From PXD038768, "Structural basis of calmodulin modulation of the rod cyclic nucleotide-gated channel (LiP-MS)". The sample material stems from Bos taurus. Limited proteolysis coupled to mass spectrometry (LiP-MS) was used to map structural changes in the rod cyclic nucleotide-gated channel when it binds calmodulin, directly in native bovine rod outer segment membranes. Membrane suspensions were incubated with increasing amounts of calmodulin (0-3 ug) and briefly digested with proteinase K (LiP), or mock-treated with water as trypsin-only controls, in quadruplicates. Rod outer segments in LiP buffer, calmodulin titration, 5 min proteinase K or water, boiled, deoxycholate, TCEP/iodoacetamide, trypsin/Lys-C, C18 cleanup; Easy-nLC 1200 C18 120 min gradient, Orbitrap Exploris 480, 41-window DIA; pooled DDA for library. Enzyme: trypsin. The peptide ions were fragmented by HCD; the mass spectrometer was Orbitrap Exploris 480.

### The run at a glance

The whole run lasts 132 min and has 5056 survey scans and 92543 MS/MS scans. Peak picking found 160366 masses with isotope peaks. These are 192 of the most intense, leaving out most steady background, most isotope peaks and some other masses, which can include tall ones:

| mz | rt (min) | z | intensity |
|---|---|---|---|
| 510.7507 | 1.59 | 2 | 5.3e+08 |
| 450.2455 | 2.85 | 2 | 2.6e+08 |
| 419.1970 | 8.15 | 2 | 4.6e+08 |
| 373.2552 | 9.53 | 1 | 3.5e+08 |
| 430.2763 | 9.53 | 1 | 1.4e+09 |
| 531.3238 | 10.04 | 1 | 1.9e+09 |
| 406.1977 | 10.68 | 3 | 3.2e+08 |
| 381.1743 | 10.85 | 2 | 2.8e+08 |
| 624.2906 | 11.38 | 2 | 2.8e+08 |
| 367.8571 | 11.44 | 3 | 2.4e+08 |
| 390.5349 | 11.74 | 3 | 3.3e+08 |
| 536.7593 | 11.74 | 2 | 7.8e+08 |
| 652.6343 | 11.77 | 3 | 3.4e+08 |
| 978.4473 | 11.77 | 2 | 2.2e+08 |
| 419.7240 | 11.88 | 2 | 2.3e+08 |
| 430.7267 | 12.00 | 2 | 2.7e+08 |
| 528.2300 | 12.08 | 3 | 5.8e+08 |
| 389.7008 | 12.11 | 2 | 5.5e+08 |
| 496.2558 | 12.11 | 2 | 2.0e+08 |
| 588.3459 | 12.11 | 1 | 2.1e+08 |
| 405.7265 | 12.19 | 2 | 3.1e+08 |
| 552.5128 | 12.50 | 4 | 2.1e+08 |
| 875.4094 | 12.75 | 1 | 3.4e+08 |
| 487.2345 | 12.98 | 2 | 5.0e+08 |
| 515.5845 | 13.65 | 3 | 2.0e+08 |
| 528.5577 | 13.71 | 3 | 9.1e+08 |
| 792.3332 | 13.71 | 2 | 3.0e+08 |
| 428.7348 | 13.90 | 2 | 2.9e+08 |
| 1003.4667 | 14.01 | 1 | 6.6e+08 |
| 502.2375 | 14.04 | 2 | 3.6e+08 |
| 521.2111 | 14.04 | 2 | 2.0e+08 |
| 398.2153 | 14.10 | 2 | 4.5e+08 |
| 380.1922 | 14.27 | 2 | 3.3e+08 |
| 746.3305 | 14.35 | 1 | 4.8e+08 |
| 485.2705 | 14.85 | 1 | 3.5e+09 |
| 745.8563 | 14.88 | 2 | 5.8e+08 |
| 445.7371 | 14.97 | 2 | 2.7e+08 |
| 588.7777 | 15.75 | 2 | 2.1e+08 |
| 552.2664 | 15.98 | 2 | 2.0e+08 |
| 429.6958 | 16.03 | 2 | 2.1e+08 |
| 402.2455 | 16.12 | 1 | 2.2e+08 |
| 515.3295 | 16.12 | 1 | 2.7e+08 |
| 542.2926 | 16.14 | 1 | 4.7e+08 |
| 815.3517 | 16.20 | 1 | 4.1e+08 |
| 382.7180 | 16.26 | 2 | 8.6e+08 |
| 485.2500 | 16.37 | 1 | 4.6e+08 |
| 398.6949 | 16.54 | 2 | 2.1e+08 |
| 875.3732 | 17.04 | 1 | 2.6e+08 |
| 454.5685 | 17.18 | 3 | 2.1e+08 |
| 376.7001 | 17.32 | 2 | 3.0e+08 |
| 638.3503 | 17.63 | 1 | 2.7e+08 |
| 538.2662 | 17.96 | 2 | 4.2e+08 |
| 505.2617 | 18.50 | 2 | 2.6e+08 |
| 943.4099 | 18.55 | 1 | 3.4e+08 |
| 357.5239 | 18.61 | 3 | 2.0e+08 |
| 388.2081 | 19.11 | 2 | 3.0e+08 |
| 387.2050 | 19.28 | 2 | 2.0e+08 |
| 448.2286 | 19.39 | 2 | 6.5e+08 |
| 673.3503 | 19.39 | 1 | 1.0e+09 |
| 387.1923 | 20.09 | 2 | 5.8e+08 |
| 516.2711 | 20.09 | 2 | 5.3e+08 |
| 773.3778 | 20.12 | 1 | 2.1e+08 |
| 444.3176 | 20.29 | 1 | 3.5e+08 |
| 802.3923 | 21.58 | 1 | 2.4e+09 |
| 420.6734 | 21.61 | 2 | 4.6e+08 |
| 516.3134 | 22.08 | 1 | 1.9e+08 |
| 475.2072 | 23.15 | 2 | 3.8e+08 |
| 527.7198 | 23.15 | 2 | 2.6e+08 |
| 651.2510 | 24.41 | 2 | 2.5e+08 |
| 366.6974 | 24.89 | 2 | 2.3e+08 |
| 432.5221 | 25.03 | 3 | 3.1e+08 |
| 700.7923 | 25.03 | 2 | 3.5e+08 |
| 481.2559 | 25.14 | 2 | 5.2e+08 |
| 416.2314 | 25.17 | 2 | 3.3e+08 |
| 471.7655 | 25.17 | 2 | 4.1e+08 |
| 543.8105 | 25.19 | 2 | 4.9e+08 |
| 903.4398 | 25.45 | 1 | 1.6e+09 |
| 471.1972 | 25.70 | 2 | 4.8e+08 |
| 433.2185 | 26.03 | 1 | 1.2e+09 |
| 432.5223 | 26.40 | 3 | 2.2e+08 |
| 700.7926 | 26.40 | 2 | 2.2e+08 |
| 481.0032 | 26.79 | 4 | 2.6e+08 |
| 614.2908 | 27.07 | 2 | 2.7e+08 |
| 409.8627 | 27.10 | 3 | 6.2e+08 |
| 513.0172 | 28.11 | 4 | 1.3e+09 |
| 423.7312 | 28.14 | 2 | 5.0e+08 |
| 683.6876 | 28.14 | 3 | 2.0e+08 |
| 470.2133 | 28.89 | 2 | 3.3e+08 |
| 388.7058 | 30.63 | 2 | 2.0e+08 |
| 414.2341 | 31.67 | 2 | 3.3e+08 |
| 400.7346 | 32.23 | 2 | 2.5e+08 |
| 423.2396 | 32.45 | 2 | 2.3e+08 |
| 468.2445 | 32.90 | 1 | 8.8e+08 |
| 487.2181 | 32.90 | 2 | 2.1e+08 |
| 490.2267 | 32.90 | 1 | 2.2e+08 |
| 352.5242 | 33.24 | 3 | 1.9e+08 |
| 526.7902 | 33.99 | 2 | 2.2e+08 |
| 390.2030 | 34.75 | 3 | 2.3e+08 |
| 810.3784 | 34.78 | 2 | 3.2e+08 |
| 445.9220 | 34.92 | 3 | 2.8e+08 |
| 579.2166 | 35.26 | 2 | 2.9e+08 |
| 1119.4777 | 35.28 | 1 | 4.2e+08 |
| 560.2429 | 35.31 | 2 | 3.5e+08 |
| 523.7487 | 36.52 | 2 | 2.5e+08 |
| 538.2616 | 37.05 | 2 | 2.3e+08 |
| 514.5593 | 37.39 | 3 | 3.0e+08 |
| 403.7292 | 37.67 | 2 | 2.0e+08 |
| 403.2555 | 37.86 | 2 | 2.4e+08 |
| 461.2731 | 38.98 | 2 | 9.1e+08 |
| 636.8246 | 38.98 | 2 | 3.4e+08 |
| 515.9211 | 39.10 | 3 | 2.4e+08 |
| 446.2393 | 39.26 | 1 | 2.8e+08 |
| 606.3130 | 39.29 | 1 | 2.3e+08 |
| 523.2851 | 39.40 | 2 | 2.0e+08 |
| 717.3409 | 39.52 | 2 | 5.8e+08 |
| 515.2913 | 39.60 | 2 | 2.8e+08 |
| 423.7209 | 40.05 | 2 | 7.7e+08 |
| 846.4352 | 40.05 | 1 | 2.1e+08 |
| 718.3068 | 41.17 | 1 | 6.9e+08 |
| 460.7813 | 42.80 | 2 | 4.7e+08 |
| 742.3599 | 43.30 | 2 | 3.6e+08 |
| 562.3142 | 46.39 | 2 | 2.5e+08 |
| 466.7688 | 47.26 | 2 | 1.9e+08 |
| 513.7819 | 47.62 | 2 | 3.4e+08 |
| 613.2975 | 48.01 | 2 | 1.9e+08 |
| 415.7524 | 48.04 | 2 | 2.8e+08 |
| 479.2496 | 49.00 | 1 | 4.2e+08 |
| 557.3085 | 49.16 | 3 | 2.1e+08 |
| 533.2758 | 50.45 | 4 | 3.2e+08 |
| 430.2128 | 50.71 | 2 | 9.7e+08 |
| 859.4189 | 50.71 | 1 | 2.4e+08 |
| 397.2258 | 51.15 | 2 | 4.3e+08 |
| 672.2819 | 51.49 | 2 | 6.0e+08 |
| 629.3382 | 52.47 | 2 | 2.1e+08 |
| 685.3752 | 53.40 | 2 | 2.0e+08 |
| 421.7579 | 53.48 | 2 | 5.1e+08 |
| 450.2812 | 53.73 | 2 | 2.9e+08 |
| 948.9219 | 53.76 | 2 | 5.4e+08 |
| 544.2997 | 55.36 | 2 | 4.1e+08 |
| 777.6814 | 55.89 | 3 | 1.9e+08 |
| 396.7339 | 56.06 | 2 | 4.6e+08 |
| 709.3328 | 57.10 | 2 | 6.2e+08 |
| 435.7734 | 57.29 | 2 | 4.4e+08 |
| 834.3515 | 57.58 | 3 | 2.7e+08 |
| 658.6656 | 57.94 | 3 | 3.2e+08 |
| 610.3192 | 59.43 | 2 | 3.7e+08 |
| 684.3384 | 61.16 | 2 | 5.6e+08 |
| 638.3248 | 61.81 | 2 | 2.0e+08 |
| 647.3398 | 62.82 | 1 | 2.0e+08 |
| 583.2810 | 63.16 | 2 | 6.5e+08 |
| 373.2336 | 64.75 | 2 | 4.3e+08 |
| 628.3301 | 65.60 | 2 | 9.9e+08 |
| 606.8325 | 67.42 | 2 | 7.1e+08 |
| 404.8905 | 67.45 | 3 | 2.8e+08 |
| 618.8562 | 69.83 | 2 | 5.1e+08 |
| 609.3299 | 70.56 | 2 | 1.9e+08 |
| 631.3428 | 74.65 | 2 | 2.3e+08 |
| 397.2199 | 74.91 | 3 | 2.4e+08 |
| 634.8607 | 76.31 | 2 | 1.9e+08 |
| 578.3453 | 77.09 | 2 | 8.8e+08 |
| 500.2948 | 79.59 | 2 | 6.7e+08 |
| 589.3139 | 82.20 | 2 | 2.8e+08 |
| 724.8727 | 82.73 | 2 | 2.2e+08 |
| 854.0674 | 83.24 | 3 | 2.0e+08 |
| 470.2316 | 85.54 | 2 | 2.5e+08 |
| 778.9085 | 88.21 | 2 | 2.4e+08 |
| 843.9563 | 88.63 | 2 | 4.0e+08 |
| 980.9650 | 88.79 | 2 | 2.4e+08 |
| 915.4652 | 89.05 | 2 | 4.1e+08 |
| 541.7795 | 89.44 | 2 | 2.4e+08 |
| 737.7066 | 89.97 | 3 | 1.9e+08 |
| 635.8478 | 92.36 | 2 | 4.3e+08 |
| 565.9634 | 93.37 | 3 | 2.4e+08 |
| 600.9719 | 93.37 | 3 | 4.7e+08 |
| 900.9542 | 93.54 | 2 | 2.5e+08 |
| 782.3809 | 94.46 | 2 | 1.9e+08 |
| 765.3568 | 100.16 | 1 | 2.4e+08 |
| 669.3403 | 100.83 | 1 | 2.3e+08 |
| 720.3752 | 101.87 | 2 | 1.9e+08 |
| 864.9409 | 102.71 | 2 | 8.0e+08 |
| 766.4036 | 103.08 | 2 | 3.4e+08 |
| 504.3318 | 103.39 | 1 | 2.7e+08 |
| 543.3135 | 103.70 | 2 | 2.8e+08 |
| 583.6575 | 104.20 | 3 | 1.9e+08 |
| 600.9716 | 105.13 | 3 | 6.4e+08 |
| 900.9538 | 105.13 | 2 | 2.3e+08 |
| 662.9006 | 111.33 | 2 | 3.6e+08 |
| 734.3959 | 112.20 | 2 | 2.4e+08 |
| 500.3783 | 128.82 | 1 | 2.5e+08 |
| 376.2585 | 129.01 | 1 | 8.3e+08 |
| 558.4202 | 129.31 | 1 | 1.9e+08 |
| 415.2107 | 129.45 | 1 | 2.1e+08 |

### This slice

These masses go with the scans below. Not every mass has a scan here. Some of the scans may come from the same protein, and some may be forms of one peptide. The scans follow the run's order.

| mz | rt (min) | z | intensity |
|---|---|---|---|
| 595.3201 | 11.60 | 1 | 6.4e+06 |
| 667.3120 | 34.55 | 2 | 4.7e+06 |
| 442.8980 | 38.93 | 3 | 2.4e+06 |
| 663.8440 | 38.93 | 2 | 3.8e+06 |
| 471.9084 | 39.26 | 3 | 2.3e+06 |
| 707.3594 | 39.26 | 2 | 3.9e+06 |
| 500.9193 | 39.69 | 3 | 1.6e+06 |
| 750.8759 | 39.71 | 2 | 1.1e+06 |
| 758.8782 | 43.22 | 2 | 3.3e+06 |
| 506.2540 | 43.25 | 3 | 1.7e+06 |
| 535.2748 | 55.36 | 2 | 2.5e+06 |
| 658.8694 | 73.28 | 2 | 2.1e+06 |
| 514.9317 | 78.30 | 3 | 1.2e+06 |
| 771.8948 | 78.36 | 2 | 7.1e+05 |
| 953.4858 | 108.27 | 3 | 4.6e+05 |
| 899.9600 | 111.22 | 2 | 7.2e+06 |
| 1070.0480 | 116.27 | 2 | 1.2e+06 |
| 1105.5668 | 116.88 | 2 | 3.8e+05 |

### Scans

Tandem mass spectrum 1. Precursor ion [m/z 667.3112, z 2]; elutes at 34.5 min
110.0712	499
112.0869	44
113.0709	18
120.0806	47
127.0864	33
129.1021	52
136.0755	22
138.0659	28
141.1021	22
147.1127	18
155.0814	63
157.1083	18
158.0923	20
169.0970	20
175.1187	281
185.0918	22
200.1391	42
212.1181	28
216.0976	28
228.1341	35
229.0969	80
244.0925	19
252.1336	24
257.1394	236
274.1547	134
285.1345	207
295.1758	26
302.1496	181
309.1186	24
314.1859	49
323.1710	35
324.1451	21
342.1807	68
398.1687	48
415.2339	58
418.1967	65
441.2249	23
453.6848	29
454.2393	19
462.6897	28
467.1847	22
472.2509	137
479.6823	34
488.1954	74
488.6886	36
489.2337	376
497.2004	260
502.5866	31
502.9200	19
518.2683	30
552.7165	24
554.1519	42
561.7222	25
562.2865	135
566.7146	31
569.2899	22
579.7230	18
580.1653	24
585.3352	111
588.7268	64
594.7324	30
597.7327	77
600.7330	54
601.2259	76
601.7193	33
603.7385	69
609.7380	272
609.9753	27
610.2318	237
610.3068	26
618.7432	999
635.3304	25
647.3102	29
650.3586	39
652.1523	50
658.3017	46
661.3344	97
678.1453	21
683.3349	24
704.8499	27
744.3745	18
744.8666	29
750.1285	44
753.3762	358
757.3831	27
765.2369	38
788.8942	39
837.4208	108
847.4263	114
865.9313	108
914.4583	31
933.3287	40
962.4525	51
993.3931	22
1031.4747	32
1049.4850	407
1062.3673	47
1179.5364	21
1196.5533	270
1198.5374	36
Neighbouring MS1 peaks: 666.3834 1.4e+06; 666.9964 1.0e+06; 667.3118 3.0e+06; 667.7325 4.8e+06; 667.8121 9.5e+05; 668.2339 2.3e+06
What each peak is: 175.12 -> y1 +R, 518.27 -> y4 +QTN, 647.31 -> y5 +E, 847.43 -> y7 +SL, 962.45 -> y8 +D, 1049.49 -> y9 +S, 1196.55 -> y10 +F, 285.13 -> b2 +HF, 157.11 -> y1-H2O, 158.09 -> y1-NH3, 1031.47 -> y9-H2O, 1179.54 -> y10-NH3, 257.14 -> a2, 658.30 -> prec-H2O^2, 110.07 -> imm H, 112.09 -> imm R-NH3, 120.08 -> imm F
ID: HFSDSLEQTNR
Estimated confidence: very strong
Other contenders: none close

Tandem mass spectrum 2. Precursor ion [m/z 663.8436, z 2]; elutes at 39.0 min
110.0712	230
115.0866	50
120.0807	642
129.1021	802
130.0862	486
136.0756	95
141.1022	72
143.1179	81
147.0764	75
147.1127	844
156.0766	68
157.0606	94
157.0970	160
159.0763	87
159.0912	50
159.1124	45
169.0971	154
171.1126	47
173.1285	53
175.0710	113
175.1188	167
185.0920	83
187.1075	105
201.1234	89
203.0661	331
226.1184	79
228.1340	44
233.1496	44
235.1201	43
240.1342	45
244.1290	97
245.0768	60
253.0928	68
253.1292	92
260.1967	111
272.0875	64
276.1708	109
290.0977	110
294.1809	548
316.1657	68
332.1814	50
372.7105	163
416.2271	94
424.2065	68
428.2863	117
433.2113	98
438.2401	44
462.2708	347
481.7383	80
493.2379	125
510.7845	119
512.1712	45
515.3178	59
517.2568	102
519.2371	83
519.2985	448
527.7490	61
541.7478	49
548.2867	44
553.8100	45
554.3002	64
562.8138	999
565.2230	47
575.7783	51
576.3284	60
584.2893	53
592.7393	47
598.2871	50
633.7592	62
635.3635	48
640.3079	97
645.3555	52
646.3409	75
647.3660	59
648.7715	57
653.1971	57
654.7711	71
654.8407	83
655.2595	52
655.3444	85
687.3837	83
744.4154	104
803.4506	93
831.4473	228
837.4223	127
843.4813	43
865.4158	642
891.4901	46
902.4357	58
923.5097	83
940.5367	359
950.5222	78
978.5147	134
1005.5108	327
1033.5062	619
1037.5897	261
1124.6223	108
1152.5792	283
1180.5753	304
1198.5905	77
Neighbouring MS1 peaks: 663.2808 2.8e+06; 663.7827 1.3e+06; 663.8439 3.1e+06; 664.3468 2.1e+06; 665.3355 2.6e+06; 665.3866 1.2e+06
What each peak is: 147.11 -> y1 +K, 294.18 -> y2 +F, 462.27 -> y4 +PA, 687.38 -> y6 +PQ, 843.48 -> y7 +R, 940.54 -> y8 +P, 1037.59 -> y9 +P, 519.30 -> y9^2, 1124.62 -> y10 +S, 562.81 -> y10^2, 203.07 -> b2 +SD, 290.10 -> b3 +S, 640.31 -> b6 +PPR, 865.42 -> b8 +PQ, 433.21 -> b8^2, 481.74 -> b9^2 +P, 1033.51 -> b10 +A, 517.26 -> b10^2, 1180.58 -> b11 +F, 129.10 -> y1-H2O, 130.09 -> y1-NH3, 276.17 -> y2-H2O, 923.51 -> y8-NH3, 510.78 -> y9-NH3^2, 553.81 -> y10-H2O^2, 554.30 -> y10-NH3^2, 272.09 -> b3-H2O, 424.21 -> b8-H2O^2, 175.07 -> a2, 837.42 -> a8, 1005.51 -> a10, 1152.58 -> a11, 654.84 -> prec-H2O^2, 141.10 -> internal-PA-CO, 157.10 -> internal-SP-CO, 169.10 -> internal-PA, 185.09 -> internal-SP, 226.12 -> internal-PQ, 316.17 -> internal-PAF, 576.33 -> internal-PPRPQ, 647.37 -> internal-PRPQPA, 120.08 -> imm F, 655.34 -> prec-H2O^2 13C
ID: SDSPPRPQPAFK
Estimated confidence: very strong
Other contenders: none close

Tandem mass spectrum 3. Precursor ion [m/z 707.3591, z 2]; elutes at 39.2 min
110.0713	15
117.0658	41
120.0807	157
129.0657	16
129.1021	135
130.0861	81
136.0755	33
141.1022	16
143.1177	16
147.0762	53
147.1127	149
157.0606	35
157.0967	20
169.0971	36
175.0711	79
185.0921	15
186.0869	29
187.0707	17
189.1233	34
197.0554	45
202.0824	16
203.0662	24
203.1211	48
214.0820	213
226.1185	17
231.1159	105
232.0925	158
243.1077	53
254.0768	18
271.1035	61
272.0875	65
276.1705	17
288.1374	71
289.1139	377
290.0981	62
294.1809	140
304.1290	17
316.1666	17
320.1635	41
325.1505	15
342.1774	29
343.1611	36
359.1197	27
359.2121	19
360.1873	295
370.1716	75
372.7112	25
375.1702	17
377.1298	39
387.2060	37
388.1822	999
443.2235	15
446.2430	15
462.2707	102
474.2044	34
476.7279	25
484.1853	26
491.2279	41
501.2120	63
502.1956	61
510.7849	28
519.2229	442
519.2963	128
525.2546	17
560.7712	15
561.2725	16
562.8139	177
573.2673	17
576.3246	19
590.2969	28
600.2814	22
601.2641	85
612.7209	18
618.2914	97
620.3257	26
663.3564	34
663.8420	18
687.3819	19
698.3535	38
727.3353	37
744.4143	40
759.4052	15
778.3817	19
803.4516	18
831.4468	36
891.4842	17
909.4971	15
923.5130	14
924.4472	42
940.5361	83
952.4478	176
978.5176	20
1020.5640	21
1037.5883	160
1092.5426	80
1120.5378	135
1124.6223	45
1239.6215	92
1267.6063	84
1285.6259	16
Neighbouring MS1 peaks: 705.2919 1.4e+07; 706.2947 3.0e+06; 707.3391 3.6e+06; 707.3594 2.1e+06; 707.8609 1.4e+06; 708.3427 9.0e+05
Compared with scan 2, the neutral mass is about 87.03 Da heavier. Shared peaks include that scan's y2, y4, y6, y8, y9, y9^2, y10 and y10^2. Moved by the same mass, divided by the ion's charge: scan 2's b2 to 290.10 (b3 here), b3 to 377.13 (b4 here), b6 to 727.34 (b7 here), b8 to 952.45 (b9 here), b8^2 to 476.73 (b9^2 here).
What each peak is: 147.11 -> y1 +K, 294.18 -> y2 +F, 462.27 -> y4 +PA, 687.38 -> y6 +PQ, 940.54 -> y8 +PR, 1037.59 -> y9 +P, 519.30 -> y9^2, 1124.62 -> y10 +S, 562.81 -> y10^2, 620.33 -> y11^2 +D, 663.84 -> y12^2 +S, 175.07 -> b2 +SS, 290.10 -> b3 +D, 377.13 -> b4 +S, 727.34 -> b7 +PPR, 952.45 -> b9 +PQ, 476.73 -> b9^2, 525.25 -> b10^2 +P, 1120.54 -> b11 +A, 560.77 -> b11^2, 1267.61 -> b12 +F, 129.10 -> y1-H2O, 130.09 -> y1-NH3, 276.17 -> y2-H2O, 923.51 -> y8-NH3, 1020.56 -> y9-NH3, 510.78 -> y9-NH3^2, 157.06 -> b2-H2O, 272.09 -> b3-H2O, 359.12 -> b4-H2O, 147.08 -> a2, 924.45 -> a9, 1092.54 -> a11, 698.35 -> prec-H2O^2, 316.17 -> internal-PAF, 576.32 -> internal-PPRPQ, 120.08 -> imm F, 561.27 -> b11^2 13C
ID: SSDSPPRPQPAFK
Estimated confidence: very strong
Other contenders: none close

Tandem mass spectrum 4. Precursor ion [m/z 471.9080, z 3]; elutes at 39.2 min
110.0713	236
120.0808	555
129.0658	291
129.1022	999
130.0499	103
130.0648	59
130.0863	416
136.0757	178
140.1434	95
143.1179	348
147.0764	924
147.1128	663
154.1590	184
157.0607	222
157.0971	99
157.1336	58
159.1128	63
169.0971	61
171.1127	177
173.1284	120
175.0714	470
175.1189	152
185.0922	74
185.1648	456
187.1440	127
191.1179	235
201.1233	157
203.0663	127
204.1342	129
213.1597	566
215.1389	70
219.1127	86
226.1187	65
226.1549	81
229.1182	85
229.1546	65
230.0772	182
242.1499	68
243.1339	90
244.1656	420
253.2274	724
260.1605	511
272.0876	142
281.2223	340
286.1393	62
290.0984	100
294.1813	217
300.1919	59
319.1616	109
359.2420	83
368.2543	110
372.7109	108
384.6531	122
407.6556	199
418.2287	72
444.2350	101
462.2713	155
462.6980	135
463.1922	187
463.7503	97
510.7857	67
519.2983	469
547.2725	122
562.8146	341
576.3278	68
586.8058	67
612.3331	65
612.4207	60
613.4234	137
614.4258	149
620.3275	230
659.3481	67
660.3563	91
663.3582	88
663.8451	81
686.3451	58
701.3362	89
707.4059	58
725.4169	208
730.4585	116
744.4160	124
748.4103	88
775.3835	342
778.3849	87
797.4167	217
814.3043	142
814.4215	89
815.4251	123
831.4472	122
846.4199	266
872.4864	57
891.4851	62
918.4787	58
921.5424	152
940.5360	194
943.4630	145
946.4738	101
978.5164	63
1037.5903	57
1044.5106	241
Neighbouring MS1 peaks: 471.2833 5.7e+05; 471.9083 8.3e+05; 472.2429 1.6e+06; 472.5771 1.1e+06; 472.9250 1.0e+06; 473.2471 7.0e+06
The same neutral mass as scan 3, in a different charge state and at about the same time. Shared peaks include that scan's y2, y4, y8, y9, y9^2, y10^2, y11^2 and y12^2.
What each peak is: 147.11 -> y1 +K, 294.18 -> y2 +F, 462.27 -> y4 +PA, 940.54 -> y8, 1037.59 -> y9 +P, 519.30 -> y9^2, 562.81 -> y10^2 +S, 620.33 -> y11^2 +D, 663.85 -> y12^2 +S, 175.07 -> b2 +SS, 290.10 -> b3 +D, 129.10 -> y1-H2O, 130.09 -> y1-NH3, 510.79 -> y9-NH3^2, 157.06 -> b2-H2O, 272.09 -> b3-H2O, 147.08 -> a2, 576.33 -> internal-PPRPQ, 120.08 -> imm F
ID: SSDSPPRPQPAFK
Estimated confidence: very strong
Other contenders: none close

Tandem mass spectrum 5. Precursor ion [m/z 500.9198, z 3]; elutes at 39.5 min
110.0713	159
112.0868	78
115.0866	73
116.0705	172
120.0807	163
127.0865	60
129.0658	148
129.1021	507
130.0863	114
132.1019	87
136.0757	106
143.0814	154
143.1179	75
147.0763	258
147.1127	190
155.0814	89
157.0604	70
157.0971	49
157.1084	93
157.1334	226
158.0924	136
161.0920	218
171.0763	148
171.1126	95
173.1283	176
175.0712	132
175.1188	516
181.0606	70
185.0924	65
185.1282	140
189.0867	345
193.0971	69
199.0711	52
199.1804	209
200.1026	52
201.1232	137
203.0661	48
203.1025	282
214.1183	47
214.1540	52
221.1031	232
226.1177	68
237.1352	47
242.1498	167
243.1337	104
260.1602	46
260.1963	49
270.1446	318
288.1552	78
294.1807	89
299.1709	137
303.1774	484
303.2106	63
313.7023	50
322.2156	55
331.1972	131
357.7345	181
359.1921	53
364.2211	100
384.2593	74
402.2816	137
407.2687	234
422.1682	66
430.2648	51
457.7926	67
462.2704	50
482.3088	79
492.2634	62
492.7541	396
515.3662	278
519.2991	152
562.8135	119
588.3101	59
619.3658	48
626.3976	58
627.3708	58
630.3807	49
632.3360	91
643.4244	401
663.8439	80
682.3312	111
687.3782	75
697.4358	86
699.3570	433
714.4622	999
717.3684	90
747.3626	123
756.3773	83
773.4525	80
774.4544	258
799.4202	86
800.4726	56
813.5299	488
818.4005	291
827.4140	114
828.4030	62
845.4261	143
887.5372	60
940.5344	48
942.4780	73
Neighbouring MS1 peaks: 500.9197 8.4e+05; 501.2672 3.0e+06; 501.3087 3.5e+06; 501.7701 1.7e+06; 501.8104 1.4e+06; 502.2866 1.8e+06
Relative to scan 3, this peptide measures about 87.03 Da heavier. Recurring here: that scan's y1, y2, y4, y6, y8, y9^2, y10^2 and y12^2.
What each peak is: 147.11 -> y1 +K, 294.18 -> y2 +F, 462.27 -> y4 +PA, 687.38 -> y6 +PQ, 940.53 -> y8 +PR, 519.30 -> y9^2 +P, 562.81 -> y10^2 +S, 663.84 -> y12^2 +SD, 175.07 -> b2 +SS, 129.10 -> y1-H2O, 130.09 -> y1-NH3, 157.06 -> b2-H2O, 147.08 -> a2, 112.09 -> imm R-NH3, 120.08 -> imm F
ID: SSSDSPPRPQPAFK
Estimated confidence: strong
Other contenders: none close

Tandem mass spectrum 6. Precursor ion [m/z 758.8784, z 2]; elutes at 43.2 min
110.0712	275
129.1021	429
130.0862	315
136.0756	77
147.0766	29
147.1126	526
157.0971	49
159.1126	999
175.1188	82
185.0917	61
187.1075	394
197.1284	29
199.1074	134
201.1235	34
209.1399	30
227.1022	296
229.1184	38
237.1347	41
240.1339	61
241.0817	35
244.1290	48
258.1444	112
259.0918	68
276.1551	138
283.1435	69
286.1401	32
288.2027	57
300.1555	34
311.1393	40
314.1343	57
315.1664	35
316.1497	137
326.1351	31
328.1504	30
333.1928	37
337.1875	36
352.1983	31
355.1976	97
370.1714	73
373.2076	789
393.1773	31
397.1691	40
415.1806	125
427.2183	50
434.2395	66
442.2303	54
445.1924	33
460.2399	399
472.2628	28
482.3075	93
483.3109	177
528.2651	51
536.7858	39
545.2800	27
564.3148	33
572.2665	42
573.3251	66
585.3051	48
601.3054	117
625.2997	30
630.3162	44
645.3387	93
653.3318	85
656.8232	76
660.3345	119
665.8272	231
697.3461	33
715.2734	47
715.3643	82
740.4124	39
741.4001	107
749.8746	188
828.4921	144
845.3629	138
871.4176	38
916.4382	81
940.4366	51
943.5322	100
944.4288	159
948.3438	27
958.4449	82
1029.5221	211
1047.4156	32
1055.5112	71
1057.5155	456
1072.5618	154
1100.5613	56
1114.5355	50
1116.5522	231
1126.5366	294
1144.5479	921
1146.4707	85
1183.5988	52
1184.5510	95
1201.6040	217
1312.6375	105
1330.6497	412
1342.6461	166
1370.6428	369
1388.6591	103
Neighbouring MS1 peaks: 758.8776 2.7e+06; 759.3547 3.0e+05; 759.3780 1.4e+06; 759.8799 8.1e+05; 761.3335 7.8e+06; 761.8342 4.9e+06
What each peak is: 147.11 -> y1 +K, 276.16 -> y2 +E, 373.21 -> y3 +P, 460.24 -> y4 +S, 573.33 -> y5 +L, 828.49 -> y7 +RV, 472.26 -> y8^2 +D, 1072.56 -> y9 +E, 536.79 -> y9^2, 1201.60 -> y10 +E, 601.31 -> y10^2, 1330.65 -> y11 +E, 665.83 -> y11^2, 715.36 -> y12^2 +V, 187.11 -> b2 +SV, 316.15 -> b3 +E, 445.19 -> b4 +E, 845.36 -> b7 +EDR, 944.43 -> b8 +V, 1057.52 -> b9 +L, 1144.55 -> b10 +S, 1370.64 -> b12 +PE, 129.10 -> y1-H2O, 130.09 -> y1-NH3, 258.14 -> y2-H2O, 355.20 -> y3-H2O, 442.23 -> y4-H2O, 1183.60 -> y10-H2O, 1312.64 -> y11-H2O, 656.82 -> y11-H2O^2, 1126.54 -> b10-H2O, 159.11 -> a2, 916.44 -> a8, 1029.52 -> a9, 1116.55 -> a10, 1342.65 -> a12, 749.87 -> prec-H2O^2, 157.10 -> internal-SP-CO, 185.09 -> internal-SP, 199.11 -> internal-PE-CO, 201.12 -> internal-LS, 227.10 -> internal-PE, 229.12 -> internal-VE, 241.08 -> internal-EE-H2O, 259.09 -> internal-EE, 314.13 -> internal-SPE, 427.22 -> internal-LSPE
ID: SVEEEDRVLSPEK
Estimated confidence: very strong
Other contenders: none close

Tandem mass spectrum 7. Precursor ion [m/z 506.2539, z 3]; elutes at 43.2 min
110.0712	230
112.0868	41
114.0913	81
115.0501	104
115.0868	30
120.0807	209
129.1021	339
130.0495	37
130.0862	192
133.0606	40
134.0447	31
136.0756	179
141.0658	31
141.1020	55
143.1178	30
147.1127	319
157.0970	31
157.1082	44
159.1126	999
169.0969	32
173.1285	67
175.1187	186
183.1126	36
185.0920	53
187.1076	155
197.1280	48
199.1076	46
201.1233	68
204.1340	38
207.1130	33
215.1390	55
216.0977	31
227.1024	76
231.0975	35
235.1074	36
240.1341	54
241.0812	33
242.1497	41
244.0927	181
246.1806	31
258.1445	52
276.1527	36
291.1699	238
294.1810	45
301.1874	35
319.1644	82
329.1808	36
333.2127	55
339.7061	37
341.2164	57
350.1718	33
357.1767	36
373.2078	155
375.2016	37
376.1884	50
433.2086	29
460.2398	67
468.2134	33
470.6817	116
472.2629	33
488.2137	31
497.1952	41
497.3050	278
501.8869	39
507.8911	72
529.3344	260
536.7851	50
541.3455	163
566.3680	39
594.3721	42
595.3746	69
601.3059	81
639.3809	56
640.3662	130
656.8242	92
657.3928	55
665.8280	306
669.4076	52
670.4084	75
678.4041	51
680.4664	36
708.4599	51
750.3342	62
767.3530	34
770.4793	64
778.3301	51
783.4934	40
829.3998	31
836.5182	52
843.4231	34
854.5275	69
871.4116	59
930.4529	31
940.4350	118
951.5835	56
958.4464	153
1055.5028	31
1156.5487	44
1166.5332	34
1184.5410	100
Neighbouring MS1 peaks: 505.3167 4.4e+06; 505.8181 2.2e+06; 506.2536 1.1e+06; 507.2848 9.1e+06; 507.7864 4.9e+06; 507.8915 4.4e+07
Same neutral mass as scan 6, at another charge and at about the same time. The peaks in common include scan 6's y1, y2, y3, y4, y8^2, y9^2, y10^2 and y11^2.
What each peak is: 147.11 -> y1 +K, 276.15 -> y2 +E, 373.21 -> y3 +P, 460.24 -> y4 +S, 472.26 -> y8^2, 536.79 -> y9^2 +E, 601.31 -> y10^2 +E, 665.83 -> y11^2 +E, 187.11 -> b2 +SV, 129.10 -> y1-H2O, 130.09 -> y1-NH3, 258.14 -> y2-H2O, 656.82 -> y11-H2O^2, 169.10 -> b2-H2O, 159.11 -> a2, 112.09 -> imm R-NH3
ID: SVEEEDRVLSPEK
Estimated confidence: very strong
Other contenders: none close

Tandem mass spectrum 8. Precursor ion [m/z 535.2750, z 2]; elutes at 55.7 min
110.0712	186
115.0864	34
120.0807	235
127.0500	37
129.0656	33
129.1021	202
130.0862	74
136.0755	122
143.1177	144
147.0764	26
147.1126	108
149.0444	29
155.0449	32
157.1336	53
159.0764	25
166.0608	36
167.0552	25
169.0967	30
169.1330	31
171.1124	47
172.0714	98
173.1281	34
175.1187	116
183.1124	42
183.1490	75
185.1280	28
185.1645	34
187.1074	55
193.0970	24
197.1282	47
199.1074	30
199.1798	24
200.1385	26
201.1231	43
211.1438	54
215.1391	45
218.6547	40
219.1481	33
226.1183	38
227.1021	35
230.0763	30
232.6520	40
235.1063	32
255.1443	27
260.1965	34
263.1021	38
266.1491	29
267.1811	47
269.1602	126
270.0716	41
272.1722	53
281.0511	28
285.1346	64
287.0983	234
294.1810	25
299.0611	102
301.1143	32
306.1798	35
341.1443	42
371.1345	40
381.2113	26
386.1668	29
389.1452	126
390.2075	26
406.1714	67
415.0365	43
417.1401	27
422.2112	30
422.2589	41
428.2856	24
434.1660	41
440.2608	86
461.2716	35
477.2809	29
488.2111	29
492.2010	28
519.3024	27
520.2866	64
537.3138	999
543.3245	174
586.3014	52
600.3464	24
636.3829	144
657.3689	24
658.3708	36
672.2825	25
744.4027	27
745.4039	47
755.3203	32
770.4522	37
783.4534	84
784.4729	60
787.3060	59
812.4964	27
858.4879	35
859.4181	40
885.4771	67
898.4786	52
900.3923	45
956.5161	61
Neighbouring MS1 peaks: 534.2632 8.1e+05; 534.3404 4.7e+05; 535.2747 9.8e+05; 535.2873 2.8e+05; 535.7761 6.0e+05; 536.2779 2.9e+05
What each peak is: 175.12 -> y1 +R, 272.17 -> y2 +P, 440.26 -> y4 +PA, 537.31 -> y5 +P, 269.16 -> y5^2, 636.38 -> y6 +V, 783.45 -> y7 +F, 898.48 -> y8 +D, 172.07 -> b2 +GN, 287.10 -> b3 +D, 434.17 -> b4 +F, 255.14 -> y2-NH3, 520.29 -> y5-NH3, 155.04 -> b2-NH3, 270.07 -> b3-NH3, 417.14 -> b4-NH3, 406.17 -> a4, 266.15 -> internal-PPA, 294.18 -> internal-VPP, 120.08 -> imm F
ID: GNDFVPPAPR
Estimated confidence: very strong
Other contenders: none close

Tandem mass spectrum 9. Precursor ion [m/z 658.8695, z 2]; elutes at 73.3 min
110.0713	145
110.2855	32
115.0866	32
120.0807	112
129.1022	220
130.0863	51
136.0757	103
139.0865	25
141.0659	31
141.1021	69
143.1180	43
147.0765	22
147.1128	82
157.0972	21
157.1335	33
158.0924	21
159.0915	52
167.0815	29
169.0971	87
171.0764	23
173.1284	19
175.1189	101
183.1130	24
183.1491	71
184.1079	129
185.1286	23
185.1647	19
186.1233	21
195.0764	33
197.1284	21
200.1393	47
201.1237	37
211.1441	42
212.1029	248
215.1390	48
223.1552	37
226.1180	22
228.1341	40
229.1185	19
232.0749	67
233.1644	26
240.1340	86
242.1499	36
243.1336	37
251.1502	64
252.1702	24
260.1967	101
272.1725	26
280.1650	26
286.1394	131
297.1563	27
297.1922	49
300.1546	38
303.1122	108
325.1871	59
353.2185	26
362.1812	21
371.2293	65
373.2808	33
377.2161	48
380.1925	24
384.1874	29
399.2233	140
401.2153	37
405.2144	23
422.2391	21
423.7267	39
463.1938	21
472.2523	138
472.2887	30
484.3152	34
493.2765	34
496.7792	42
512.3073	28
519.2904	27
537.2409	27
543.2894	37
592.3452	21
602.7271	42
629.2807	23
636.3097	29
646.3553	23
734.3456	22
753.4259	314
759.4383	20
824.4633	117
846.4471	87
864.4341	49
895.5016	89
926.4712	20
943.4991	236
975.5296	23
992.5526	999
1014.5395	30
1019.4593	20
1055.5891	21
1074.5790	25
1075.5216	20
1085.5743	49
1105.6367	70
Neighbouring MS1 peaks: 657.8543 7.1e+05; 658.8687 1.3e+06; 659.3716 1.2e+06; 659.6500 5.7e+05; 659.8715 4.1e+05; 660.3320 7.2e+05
What each peak is: 175.12 -> y1 +R, 401.22 -> y3 +PE, 472.25 -> y4 +A, 543.29 -> y5 +A, 753.43 -> y7 +PL, 377.22 -> y7^2, 824.46 -> y8 +A, 895.50 -> y9 +A, 992.55 -> y10 +P, 496.78 -> y10^2, 1105.64 -> y11 +L, 212.10 -> b2 +[+57.0215]-GP, 325.19 -> b3 +L, 422.24 -> b4 +P, 493.28 -> b5 +A, 158.09 -> y1-NH3, 384.19 -> y3-NH3, 975.53 -> y10-NH3, 184.11 -> a2, 297.19 -> a3, 141.10 -> internal-PA-CO, 157.13 -> internal-LA-CO, 169.10 -> internal-PA, 183.15 -> internal-PL-CO, 185.13 -> internal-LA, 211.14 -> internal-PL, 240.13 -> internal-PAA, 353.22 -> internal-LPAA
ID: [+57.0215]-GPLPAAPLAAPER
Estimated confidence: moderate
Other contenders: none close

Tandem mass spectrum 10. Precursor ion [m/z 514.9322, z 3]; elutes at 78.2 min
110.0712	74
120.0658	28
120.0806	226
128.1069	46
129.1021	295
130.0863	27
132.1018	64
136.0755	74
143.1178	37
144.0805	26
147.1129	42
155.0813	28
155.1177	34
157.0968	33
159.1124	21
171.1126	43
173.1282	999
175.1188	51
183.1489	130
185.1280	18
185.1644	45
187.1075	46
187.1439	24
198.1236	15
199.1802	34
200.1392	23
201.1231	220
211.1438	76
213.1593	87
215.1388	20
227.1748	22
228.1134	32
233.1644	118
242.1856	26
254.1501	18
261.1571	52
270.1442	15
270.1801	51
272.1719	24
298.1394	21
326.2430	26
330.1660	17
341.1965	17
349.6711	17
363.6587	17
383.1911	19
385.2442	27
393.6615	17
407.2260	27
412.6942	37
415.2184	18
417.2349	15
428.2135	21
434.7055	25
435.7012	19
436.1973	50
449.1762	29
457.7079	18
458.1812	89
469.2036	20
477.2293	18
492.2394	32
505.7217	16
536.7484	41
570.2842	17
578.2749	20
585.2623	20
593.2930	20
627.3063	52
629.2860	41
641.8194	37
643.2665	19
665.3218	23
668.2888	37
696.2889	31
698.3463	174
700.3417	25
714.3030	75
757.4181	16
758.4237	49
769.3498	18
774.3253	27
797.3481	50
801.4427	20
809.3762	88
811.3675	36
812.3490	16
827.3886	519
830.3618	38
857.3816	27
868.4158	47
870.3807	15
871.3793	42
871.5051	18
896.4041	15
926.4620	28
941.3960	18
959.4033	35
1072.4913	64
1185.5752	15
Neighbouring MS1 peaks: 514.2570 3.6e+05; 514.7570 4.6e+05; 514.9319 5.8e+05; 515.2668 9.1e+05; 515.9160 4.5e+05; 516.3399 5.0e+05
What each peak is: 147.11 -> y1 +K, 477.23 -> y4 +SEN, 578.27 -> y5 +T, 830.36 -> y7 +DH, 959.40 -> y8 +E, 1072.49 -> y9 +L, 536.75 -> y9^2, 1185.58 -> y10 +L, 593.29 -> y10^2, 428.21 -> y11^3 +P, 261.16 -> b2 +IF, 641.82 -> b11^2, 129.10 -> y1-H2O, 130.09 -> y1-NH3, 812.35 -> y7-H2O, 941.40 -> y8-H2O, 233.16 -> a2, 110.07 -> imm H, 120.08 -> imm F
ID: IFPLLEDHTSENK
Estimated confidence: very strong
Other contenders: none close

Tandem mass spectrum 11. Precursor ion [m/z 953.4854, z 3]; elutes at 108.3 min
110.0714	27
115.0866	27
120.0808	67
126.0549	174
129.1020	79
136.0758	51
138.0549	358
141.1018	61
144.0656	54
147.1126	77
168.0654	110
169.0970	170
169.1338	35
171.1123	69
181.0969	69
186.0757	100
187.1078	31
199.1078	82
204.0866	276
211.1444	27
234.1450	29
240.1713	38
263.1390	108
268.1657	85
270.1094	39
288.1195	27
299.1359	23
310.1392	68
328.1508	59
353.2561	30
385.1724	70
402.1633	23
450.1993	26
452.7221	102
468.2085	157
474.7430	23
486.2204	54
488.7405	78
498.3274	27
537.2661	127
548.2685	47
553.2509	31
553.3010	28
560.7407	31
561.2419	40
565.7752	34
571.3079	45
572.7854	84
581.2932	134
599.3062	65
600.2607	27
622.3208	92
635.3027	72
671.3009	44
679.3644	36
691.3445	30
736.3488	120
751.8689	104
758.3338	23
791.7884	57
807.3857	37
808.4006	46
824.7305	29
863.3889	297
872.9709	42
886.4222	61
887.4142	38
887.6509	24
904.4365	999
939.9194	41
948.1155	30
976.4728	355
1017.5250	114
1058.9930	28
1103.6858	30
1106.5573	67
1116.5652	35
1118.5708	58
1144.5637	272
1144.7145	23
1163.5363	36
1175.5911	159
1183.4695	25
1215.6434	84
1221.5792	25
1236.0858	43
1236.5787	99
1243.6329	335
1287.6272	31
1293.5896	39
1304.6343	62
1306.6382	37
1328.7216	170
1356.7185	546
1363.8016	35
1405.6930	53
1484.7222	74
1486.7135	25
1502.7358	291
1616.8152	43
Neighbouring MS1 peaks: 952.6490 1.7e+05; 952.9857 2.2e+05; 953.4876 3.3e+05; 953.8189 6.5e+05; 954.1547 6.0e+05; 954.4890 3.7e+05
What each peak is: 147.11 -> y1 +K, 234.15 -> y2 +S, 548.27 -> y5 +NEA, 635.30 -> y6 +S, 736.35 -> y7 +T, 807.39 -> y8 +A, 904.44 -> y9 +P, 452.72 -> y9^2, 1017.53 -> y10 +L, 1118.57 -> y11 +T, 1175.59 -> y12 +G, 1304.63 -> y13 +E, 1405.69 -> y14 +T, 1502.74 -> y15 +P, 751.87 -> y15^2, 691.34 -> b5, 863.39 -> b7 +GD, 976.47 -> b8 +L, 488.74 -> b8^2, 537.27 -> b9^2 +P, 1144.56 -> b10 +A, 572.79 -> b10^2, 1243.63 -> b11 +V, 622.32 -> b11^2, 1356.72 -> b12 +L, 129.10 -> y1-H2O, 886.42 -> y9-H2O, 887.41 -> y9-NH3, 1484.72 -> y15-H2O, 1116.57 -> a10, 1215.64 -> a11, 1328.72 -> a12, 141.10 -> internal-PA-CO, 169.10 -> internal-PA, 171.11 -> internal-LG, 181.10 -> internal-PT-H2O, 199.11 -> internal-PT, 211.14 -> internal-LP, 268.17 -> internal-PAV, 270.11 -> internal-TEG-H2O, 288.12 -> internal-TEG, 310.14 -> internal-PTE-H2O, 328.15 -> internal-PTE, 385.17 -> internal-PTEG, 402.16 -> internal-SNEA, 486.22 -> internal-PTEGT, 599.31 -> internal-PTEGTL, 600.26 -> internal-PATSNE, 136.08 -> imm Y
ID: EREYLGDLPAVLPTEGTLPATSNEASK
Estimated confidence: very strong
Other contenders: none close

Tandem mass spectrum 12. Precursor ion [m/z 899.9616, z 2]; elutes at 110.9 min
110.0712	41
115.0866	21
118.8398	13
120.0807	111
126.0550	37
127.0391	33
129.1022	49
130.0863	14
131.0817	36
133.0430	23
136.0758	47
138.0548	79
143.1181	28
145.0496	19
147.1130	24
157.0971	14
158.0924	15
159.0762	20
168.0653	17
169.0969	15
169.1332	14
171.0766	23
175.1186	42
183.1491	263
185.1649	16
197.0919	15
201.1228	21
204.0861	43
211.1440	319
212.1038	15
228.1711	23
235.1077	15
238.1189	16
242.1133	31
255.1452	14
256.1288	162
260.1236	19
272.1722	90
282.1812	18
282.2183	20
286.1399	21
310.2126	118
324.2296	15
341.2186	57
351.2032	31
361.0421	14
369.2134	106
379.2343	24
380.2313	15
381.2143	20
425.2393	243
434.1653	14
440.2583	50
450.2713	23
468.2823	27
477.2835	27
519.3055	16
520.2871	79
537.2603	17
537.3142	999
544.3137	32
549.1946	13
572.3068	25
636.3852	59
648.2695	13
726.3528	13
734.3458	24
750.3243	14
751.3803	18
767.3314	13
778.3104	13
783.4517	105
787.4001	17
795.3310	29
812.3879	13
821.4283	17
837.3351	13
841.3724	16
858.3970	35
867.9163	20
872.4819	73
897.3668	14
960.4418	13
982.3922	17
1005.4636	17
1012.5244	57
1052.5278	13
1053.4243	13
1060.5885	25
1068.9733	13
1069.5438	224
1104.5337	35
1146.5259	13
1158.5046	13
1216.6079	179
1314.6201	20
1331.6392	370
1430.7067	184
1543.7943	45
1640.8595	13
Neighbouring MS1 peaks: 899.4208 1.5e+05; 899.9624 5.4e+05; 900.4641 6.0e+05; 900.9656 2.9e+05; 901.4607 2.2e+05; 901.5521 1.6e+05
Against scan 8, the neutral mass is about 729.37 Da heavier. Shared peaks include that scan's y1, y2, y4, y5, y6 and y7.
What each peak is: 175.12 -> y1 +R, 272.17 -> y2 +P, 440.26 -> y4 +PA, 537.31 -> y5 +P, 636.39 -> y6 +V, 783.45 -> y7 +F, 1012.52 -> y9 +ND, 1069.54 -> y10 +G, 1216.61 -> y11 +F, 1331.64 -> y12 +D, 1430.71 -> y13 +V, 1543.79 -> y14 +L, 1640.86 -> y15 +P, 159.08 -> b2 +SA, 256.13 -> b3 +P, 369.21 -> b4 +L, 468.28 -> b5 +V, 787.40 -> b8 +DFG, 158.09 -> y1-NH3, 255.15 -> y2-NH3, 520.29 -> y5-NH3, 1052.53 -> y10-NH3, 1314.62 -> y12-NH3, 238.12 -> b3-H2O, 351.20 -> b4-H2O, 450.27 -> b5-H2O, 131.08 -> a2, 341.22 -> a4, 169.10 -> internal-AP, 183.15 -> internal-PL-CO, 211.14 -> internal-PL, 282.18 -> internal-APL, 310.21 -> internal-PLV, 425.24 -> internal-PLVD, 434.17 -> internal-DFGN, 572.31 -> internal-PLVDF, 120.08 -> imm F
ID: SAPLVDFGNDFVPPAPR
Estimated confidence: very strong
Other contenders: none close

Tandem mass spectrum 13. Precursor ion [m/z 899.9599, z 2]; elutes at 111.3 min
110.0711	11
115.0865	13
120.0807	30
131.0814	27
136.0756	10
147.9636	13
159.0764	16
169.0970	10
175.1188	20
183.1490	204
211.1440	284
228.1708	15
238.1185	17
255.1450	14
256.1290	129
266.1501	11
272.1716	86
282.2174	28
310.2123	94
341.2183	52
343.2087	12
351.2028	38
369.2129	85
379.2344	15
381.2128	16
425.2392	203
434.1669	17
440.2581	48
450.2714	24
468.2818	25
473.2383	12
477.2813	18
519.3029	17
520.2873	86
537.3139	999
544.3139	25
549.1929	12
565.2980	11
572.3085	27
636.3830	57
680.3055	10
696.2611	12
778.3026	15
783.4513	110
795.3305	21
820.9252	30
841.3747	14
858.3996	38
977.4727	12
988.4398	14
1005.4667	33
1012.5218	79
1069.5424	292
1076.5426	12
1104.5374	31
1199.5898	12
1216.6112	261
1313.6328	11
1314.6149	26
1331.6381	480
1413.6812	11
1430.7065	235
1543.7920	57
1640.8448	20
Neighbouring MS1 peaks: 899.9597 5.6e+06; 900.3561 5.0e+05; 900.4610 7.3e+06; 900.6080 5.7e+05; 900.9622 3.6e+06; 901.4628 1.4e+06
The same precursor as scan 12 and at about the same time. Shared peaks include that scan's y7, y9, y10, y11, y12, y13, y14 and y15.
What each peak is: 175.12 -> y1 +R, 272.17 -> y2 +P, 343.21 -> y3 +A, 440.26 -> y4 +P, 537.31 -> y5 +P, 636.38 -> y6 +V, 783.45 -> y7 +F, 1012.52 -> y9 +ND, 1069.54 -> y10 +G, 1216.61 -> y11 +F, 1331.64 -> y12 +D, 1430.71 -> y13 +V, 1543.79 -> y14 +L, 1640.84 -> y15 +P, 820.93 -> y15^2, 159.08 -> b2 +SA, 256.13 -> b3 +P, 369.21 -> b4 +L, 468.28 -> b5 +V, 255.15 -> y2-NH3, 520.29 -> y5-NH3, 1199.59 -> y11-NH3, 1313.63 -> y12-H2O, 1314.61 -> y12-NH3, 1413.68 -> y13-NH3, 238.12 -> b3-H2O, 351.20 -> b4-H2O, 450.27 -> b5-H2O, 565.30 -> b6-H2O, 131.08 -> a2, 341.22 -> a4, 169.10 -> internal-AP, 183.15 -> internal-PL-CO, 211.14 -> internal-PL, 266.15 -> internal-PPA, 310.21 -> internal-PLV, 425.24 -> internal-PLVD, 434.17 -> internal-DFGN, 572.31 -> internal-PLVDF, 120.08 -> imm F
ID: SAPLVDFGNDFVPPAPR
Estimated confidence: very strong
Other contenders: none close

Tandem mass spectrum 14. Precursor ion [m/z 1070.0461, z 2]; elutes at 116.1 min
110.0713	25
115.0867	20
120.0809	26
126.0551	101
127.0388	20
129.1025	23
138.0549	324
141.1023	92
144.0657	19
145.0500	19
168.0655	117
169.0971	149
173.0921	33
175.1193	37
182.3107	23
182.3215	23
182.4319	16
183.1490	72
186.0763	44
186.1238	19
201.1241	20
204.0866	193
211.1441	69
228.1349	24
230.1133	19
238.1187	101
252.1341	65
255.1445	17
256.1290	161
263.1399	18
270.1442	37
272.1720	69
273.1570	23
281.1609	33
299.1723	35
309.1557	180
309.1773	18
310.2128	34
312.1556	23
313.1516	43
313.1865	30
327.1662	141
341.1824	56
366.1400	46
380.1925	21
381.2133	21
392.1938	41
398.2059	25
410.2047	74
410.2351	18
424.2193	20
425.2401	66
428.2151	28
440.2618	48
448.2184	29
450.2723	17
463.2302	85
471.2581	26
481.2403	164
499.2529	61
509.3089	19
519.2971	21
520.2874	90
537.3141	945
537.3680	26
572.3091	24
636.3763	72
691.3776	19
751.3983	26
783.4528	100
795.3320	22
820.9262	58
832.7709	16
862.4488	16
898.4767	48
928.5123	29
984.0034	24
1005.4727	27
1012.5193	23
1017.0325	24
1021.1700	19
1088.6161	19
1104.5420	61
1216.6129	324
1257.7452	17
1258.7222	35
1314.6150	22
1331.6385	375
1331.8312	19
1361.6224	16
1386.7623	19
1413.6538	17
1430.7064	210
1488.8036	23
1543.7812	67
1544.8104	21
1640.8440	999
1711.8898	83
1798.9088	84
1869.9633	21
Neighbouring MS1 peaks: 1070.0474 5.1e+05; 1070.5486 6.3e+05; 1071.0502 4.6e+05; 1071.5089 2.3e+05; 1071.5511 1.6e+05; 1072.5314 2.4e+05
Compared with scan 12, this peptide measures about 340.17 Da heavier. Recurring here: that scan's y6, y7, y9, y11, y12, y13, y14 and y15. Shifted by that mass: scan 12's b2 to 499.25 (b6 here).
What each peak is: 175.12 -> y1 +R, 272.17 -> y2 +P, 440.26 -> y4 +PA, 537.31 -> y5 +P, 636.38 -> y6 +V, 783.45 -> y7 +F, 898.48 -> y8 +D, 1012.52 -> y9 +N, 1216.61 -> y11 +FG, 1331.64 -> y12 +D, 1430.71 -> y13 +V, 1543.78 -> y14 +L, 1640.84 -> y15 +P, 820.93 -> y15^2, 1711.89 -> y16 +A, 1798.91 -> y17 +S, 1869.96 -> y18 +A, 984.00 -> y19^2 +P, 173.09 -> b2 +AT, 270.14 -> b3 +P, 341.18 -> b4 +A, 428.22 -> b5 +S, 499.25 -> b6 +A, 255.14 -> y2-NH3, 520.29 -> y5-NH3, 1314.62 -> y12-NH3, 252.13 -> b3-H2O, 410.20 -> b5-H2O, 481.24 -> b6-H2O, 691.38 -> b8-H2O, 313.19 -> a4, 471.26 -> a6, 141.10 -> internal-PA-CO, 169.10 -> internal-PA, 183.15 -> internal-PL-CO, 211.14 -> internal-PL, 230.11 -> internal-ASA, 238.12 -> internal-PAS-H2O, 256.13 -> internal-PAS, 310.21 -> internal-PLV, 327.17 -> internal-PASA, 424.22 -> internal-PASAP, 425.24 -> internal-PLVD, 572.31 -> internal-PLVDF, 120.08 -> imm F
ID: ATPASAPLVDFGNDFVPPAPR
Estimated confidence: very strong
Other contenders: none close

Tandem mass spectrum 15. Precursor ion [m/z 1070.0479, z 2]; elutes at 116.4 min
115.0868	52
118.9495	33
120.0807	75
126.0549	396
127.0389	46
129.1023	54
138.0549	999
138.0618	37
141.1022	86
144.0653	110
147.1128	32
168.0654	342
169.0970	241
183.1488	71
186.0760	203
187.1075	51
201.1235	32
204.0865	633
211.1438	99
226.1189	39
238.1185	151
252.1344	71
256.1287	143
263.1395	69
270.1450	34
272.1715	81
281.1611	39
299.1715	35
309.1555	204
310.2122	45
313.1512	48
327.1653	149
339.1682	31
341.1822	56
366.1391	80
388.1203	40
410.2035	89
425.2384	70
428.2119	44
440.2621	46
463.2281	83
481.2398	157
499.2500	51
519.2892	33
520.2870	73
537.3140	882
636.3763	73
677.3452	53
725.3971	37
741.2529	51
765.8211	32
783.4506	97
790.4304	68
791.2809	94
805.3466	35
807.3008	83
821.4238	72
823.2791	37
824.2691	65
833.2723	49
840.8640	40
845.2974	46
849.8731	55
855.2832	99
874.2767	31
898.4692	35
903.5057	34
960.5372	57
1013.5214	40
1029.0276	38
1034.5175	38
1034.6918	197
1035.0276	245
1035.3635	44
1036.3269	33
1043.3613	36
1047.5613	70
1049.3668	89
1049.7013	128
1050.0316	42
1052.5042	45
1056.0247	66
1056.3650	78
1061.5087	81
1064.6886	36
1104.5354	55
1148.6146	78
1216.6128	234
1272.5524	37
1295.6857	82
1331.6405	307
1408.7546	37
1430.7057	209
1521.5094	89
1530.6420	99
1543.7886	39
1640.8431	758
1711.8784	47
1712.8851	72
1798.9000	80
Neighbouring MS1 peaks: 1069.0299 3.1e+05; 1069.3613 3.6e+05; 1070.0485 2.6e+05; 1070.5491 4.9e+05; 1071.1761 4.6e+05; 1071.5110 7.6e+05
The same precursor as scan 14 and at about the same time. Shared peaks include scan 14's y8, y11, y12, y13, y14, y15, y16 and y17.
What each peak is: 272.17 -> y2 +PR, 440.26 -> y4 +PA, 537.31 -> y5 +P, 636.38 -> y6 +V, 783.45 -> y7 +F, 898.47 -> y8 +D, 1216.61 -> y11 +FGN, 1331.64 -> y12 +D, 1430.71 -> y13 +V, 1543.79 -> y14 +L, 1640.84 -> y15 +P, 1711.88 -> y16 +A, 1798.90 -> y17 +S, 1034.52 -> y20^2 +TPA, 270.15 -> b3 +ATP, 341.18 -> b4 +A, 428.21 -> b5 +S, 499.25 -> b6 +A, 520.29 -> y5-NH3, 252.13 -> b3-H2O, 410.20 -> b5-H2O, 481.24 -> b6-H2O, 238.12 -> internal-PAS-H2O, 256.13 -> internal-PAS, 310.21 -> internal-PLV, 327.17 -> internal-PASA, 425.24 -> internal-PLVD, 120.08 -> imm F, 1712.89 -> y16 13C
ID: ATPASAPLVDFGNDFVPPAPR
Estimated confidence: very strong
Other contenders: none close

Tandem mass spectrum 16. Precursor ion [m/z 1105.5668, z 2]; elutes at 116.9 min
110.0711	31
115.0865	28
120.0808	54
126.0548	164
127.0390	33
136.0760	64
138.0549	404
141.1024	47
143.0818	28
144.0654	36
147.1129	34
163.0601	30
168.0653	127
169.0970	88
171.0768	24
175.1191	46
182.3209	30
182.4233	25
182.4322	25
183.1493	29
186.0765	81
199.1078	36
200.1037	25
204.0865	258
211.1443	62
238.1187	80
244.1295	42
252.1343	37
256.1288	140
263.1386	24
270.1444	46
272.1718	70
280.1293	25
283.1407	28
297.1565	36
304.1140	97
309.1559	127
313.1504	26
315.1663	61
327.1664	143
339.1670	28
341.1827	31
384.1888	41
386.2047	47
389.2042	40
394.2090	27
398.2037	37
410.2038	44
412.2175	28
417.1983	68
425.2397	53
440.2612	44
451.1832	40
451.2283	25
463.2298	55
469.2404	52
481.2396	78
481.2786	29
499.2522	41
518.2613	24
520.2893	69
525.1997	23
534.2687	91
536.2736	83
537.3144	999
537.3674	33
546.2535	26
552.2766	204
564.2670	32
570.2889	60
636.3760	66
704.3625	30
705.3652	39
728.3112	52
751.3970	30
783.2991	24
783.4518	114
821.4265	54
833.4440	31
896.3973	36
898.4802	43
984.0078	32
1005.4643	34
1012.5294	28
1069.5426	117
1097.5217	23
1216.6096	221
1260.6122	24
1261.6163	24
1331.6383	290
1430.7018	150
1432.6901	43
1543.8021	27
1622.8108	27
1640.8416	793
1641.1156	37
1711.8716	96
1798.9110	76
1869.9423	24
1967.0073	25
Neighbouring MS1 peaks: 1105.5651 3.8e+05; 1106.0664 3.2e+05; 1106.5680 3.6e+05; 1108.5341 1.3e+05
Relative to scan 15, this peptide measures about 71.04 Da heavier. Shared peaks include that scan's y8, y11, y12, y13, y14, y15, y16 and y17. Moved by the same mass: that scan's b3 to 341.18 (b4 here), b4 to 412.22 (b5 here), b5 to 499.25 (b6 here), b6 to 570.29 (b7 here).
What each peak is: 175.12 -> y1 +R, 272.17 -> y2 +P, 440.26 -> y4 +PA, 537.31 -> y5 +P, 636.38 -> y6 +V, 783.45 -> y7 +F, 898.48 -> y8 +D, 1012.53 -> y9 +N, 1069.54 -> y10 +G, 1216.61 -> y11 +F, 1331.64 -> y12 +D, 1430.70 -> y13 +V, 1543.80 -> y14 +L, 1640.84 -> y15 +P, 1711.87 -> y16 +A, 1798.91 -> y17 +S, 1869.94 -> y18 +A, 1967.01 -> y19 +P, 984.01 -> y19^2, 143.08 -> b2 +AA, 244.13 -> b3 +T, 341.18 -> b4 +P, 412.22 -> b5 +A, 499.25 -> b6 +S, 570.29 -> b7 +A, 520.29 -> y5-NH3, 394.21 -> b5-H2O, 481.24 -> b6-H2O, 552.28 -> b7-H2O, 115.09 -> a2, 141.10 -> internal-PA-CO, 169.10 -> internal-PA, 183.15 -> internal-PL-CO, 199.11 -> internal-TP, 211.14 -> internal-PL, 238.12 -> internal-PAS-H2O, 252.13 -> internal-ATP-H2O, 256.13 -> internal-PAS, 270.14 -> internal-ATP, 327.17 -> internal-PASA, 425.24 -> internal-PLVD, 120.08 -> imm F
ID: AATPASAPLVDFGNDFVPPAPR
Estimated confidence: very strong
Other contenders: none close

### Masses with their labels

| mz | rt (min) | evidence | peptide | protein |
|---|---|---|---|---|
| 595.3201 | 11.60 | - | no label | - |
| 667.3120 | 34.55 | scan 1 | HFSDSLEQTNR | RTN4 |
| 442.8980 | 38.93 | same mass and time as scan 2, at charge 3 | SDSPPRPQPAFK | RTN4 |
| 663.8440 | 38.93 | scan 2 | SDSPPRPQPAFK | RTN4 |
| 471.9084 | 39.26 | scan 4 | SSDSPPRPQPAFK | RTN4 |
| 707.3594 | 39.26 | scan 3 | SSDSPPRPQPAFK | RTN4 |
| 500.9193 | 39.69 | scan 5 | SSSDSPPRPQPAFK | RTN4 |
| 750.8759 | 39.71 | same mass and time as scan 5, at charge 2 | SSSDSPPRPQPAFK | RTN4 |
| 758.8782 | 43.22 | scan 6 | SVEEEDRVLSPEK | RTN4 |
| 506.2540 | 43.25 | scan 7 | SVEEEDRVLSPEK | RTN4 |
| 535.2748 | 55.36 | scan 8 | GNDFVPPAPR | RTN4 |
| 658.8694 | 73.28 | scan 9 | [+57.0215]-GPLPAAPLAAPER (uncertain) | RTN4, if the peptide is right |
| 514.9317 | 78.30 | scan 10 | IFPLLEDHTSENK | RTN4 |
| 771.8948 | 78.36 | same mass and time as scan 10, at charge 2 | IFPLLEDHTSENK | RTN4 |
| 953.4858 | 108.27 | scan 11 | EREYLGDLPAVLPTEGTLPATSNEASK | RTN4 |
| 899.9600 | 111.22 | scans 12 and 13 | SAPLVDFGNDFVPPAPR | RTN4 |
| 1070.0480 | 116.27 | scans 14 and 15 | ATPASAPLVDFGNDFVPPAPR | RTN4 |
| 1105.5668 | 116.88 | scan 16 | AATPASAPLVDFGNDFVPPAPR | RTN4 |

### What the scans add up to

- Scans 1, 2, 3, 4, 5, 6, 7, 8, 10, 11, 12, 13, 14, 15 and 16: 11 peptides of Reticulon (RTN4, F1N405). These scans cover residues 12-25, 76-97, 255-281, 360-372, 433-443 and 487-499 of its 1230 residues. Scan 9 may belong here too.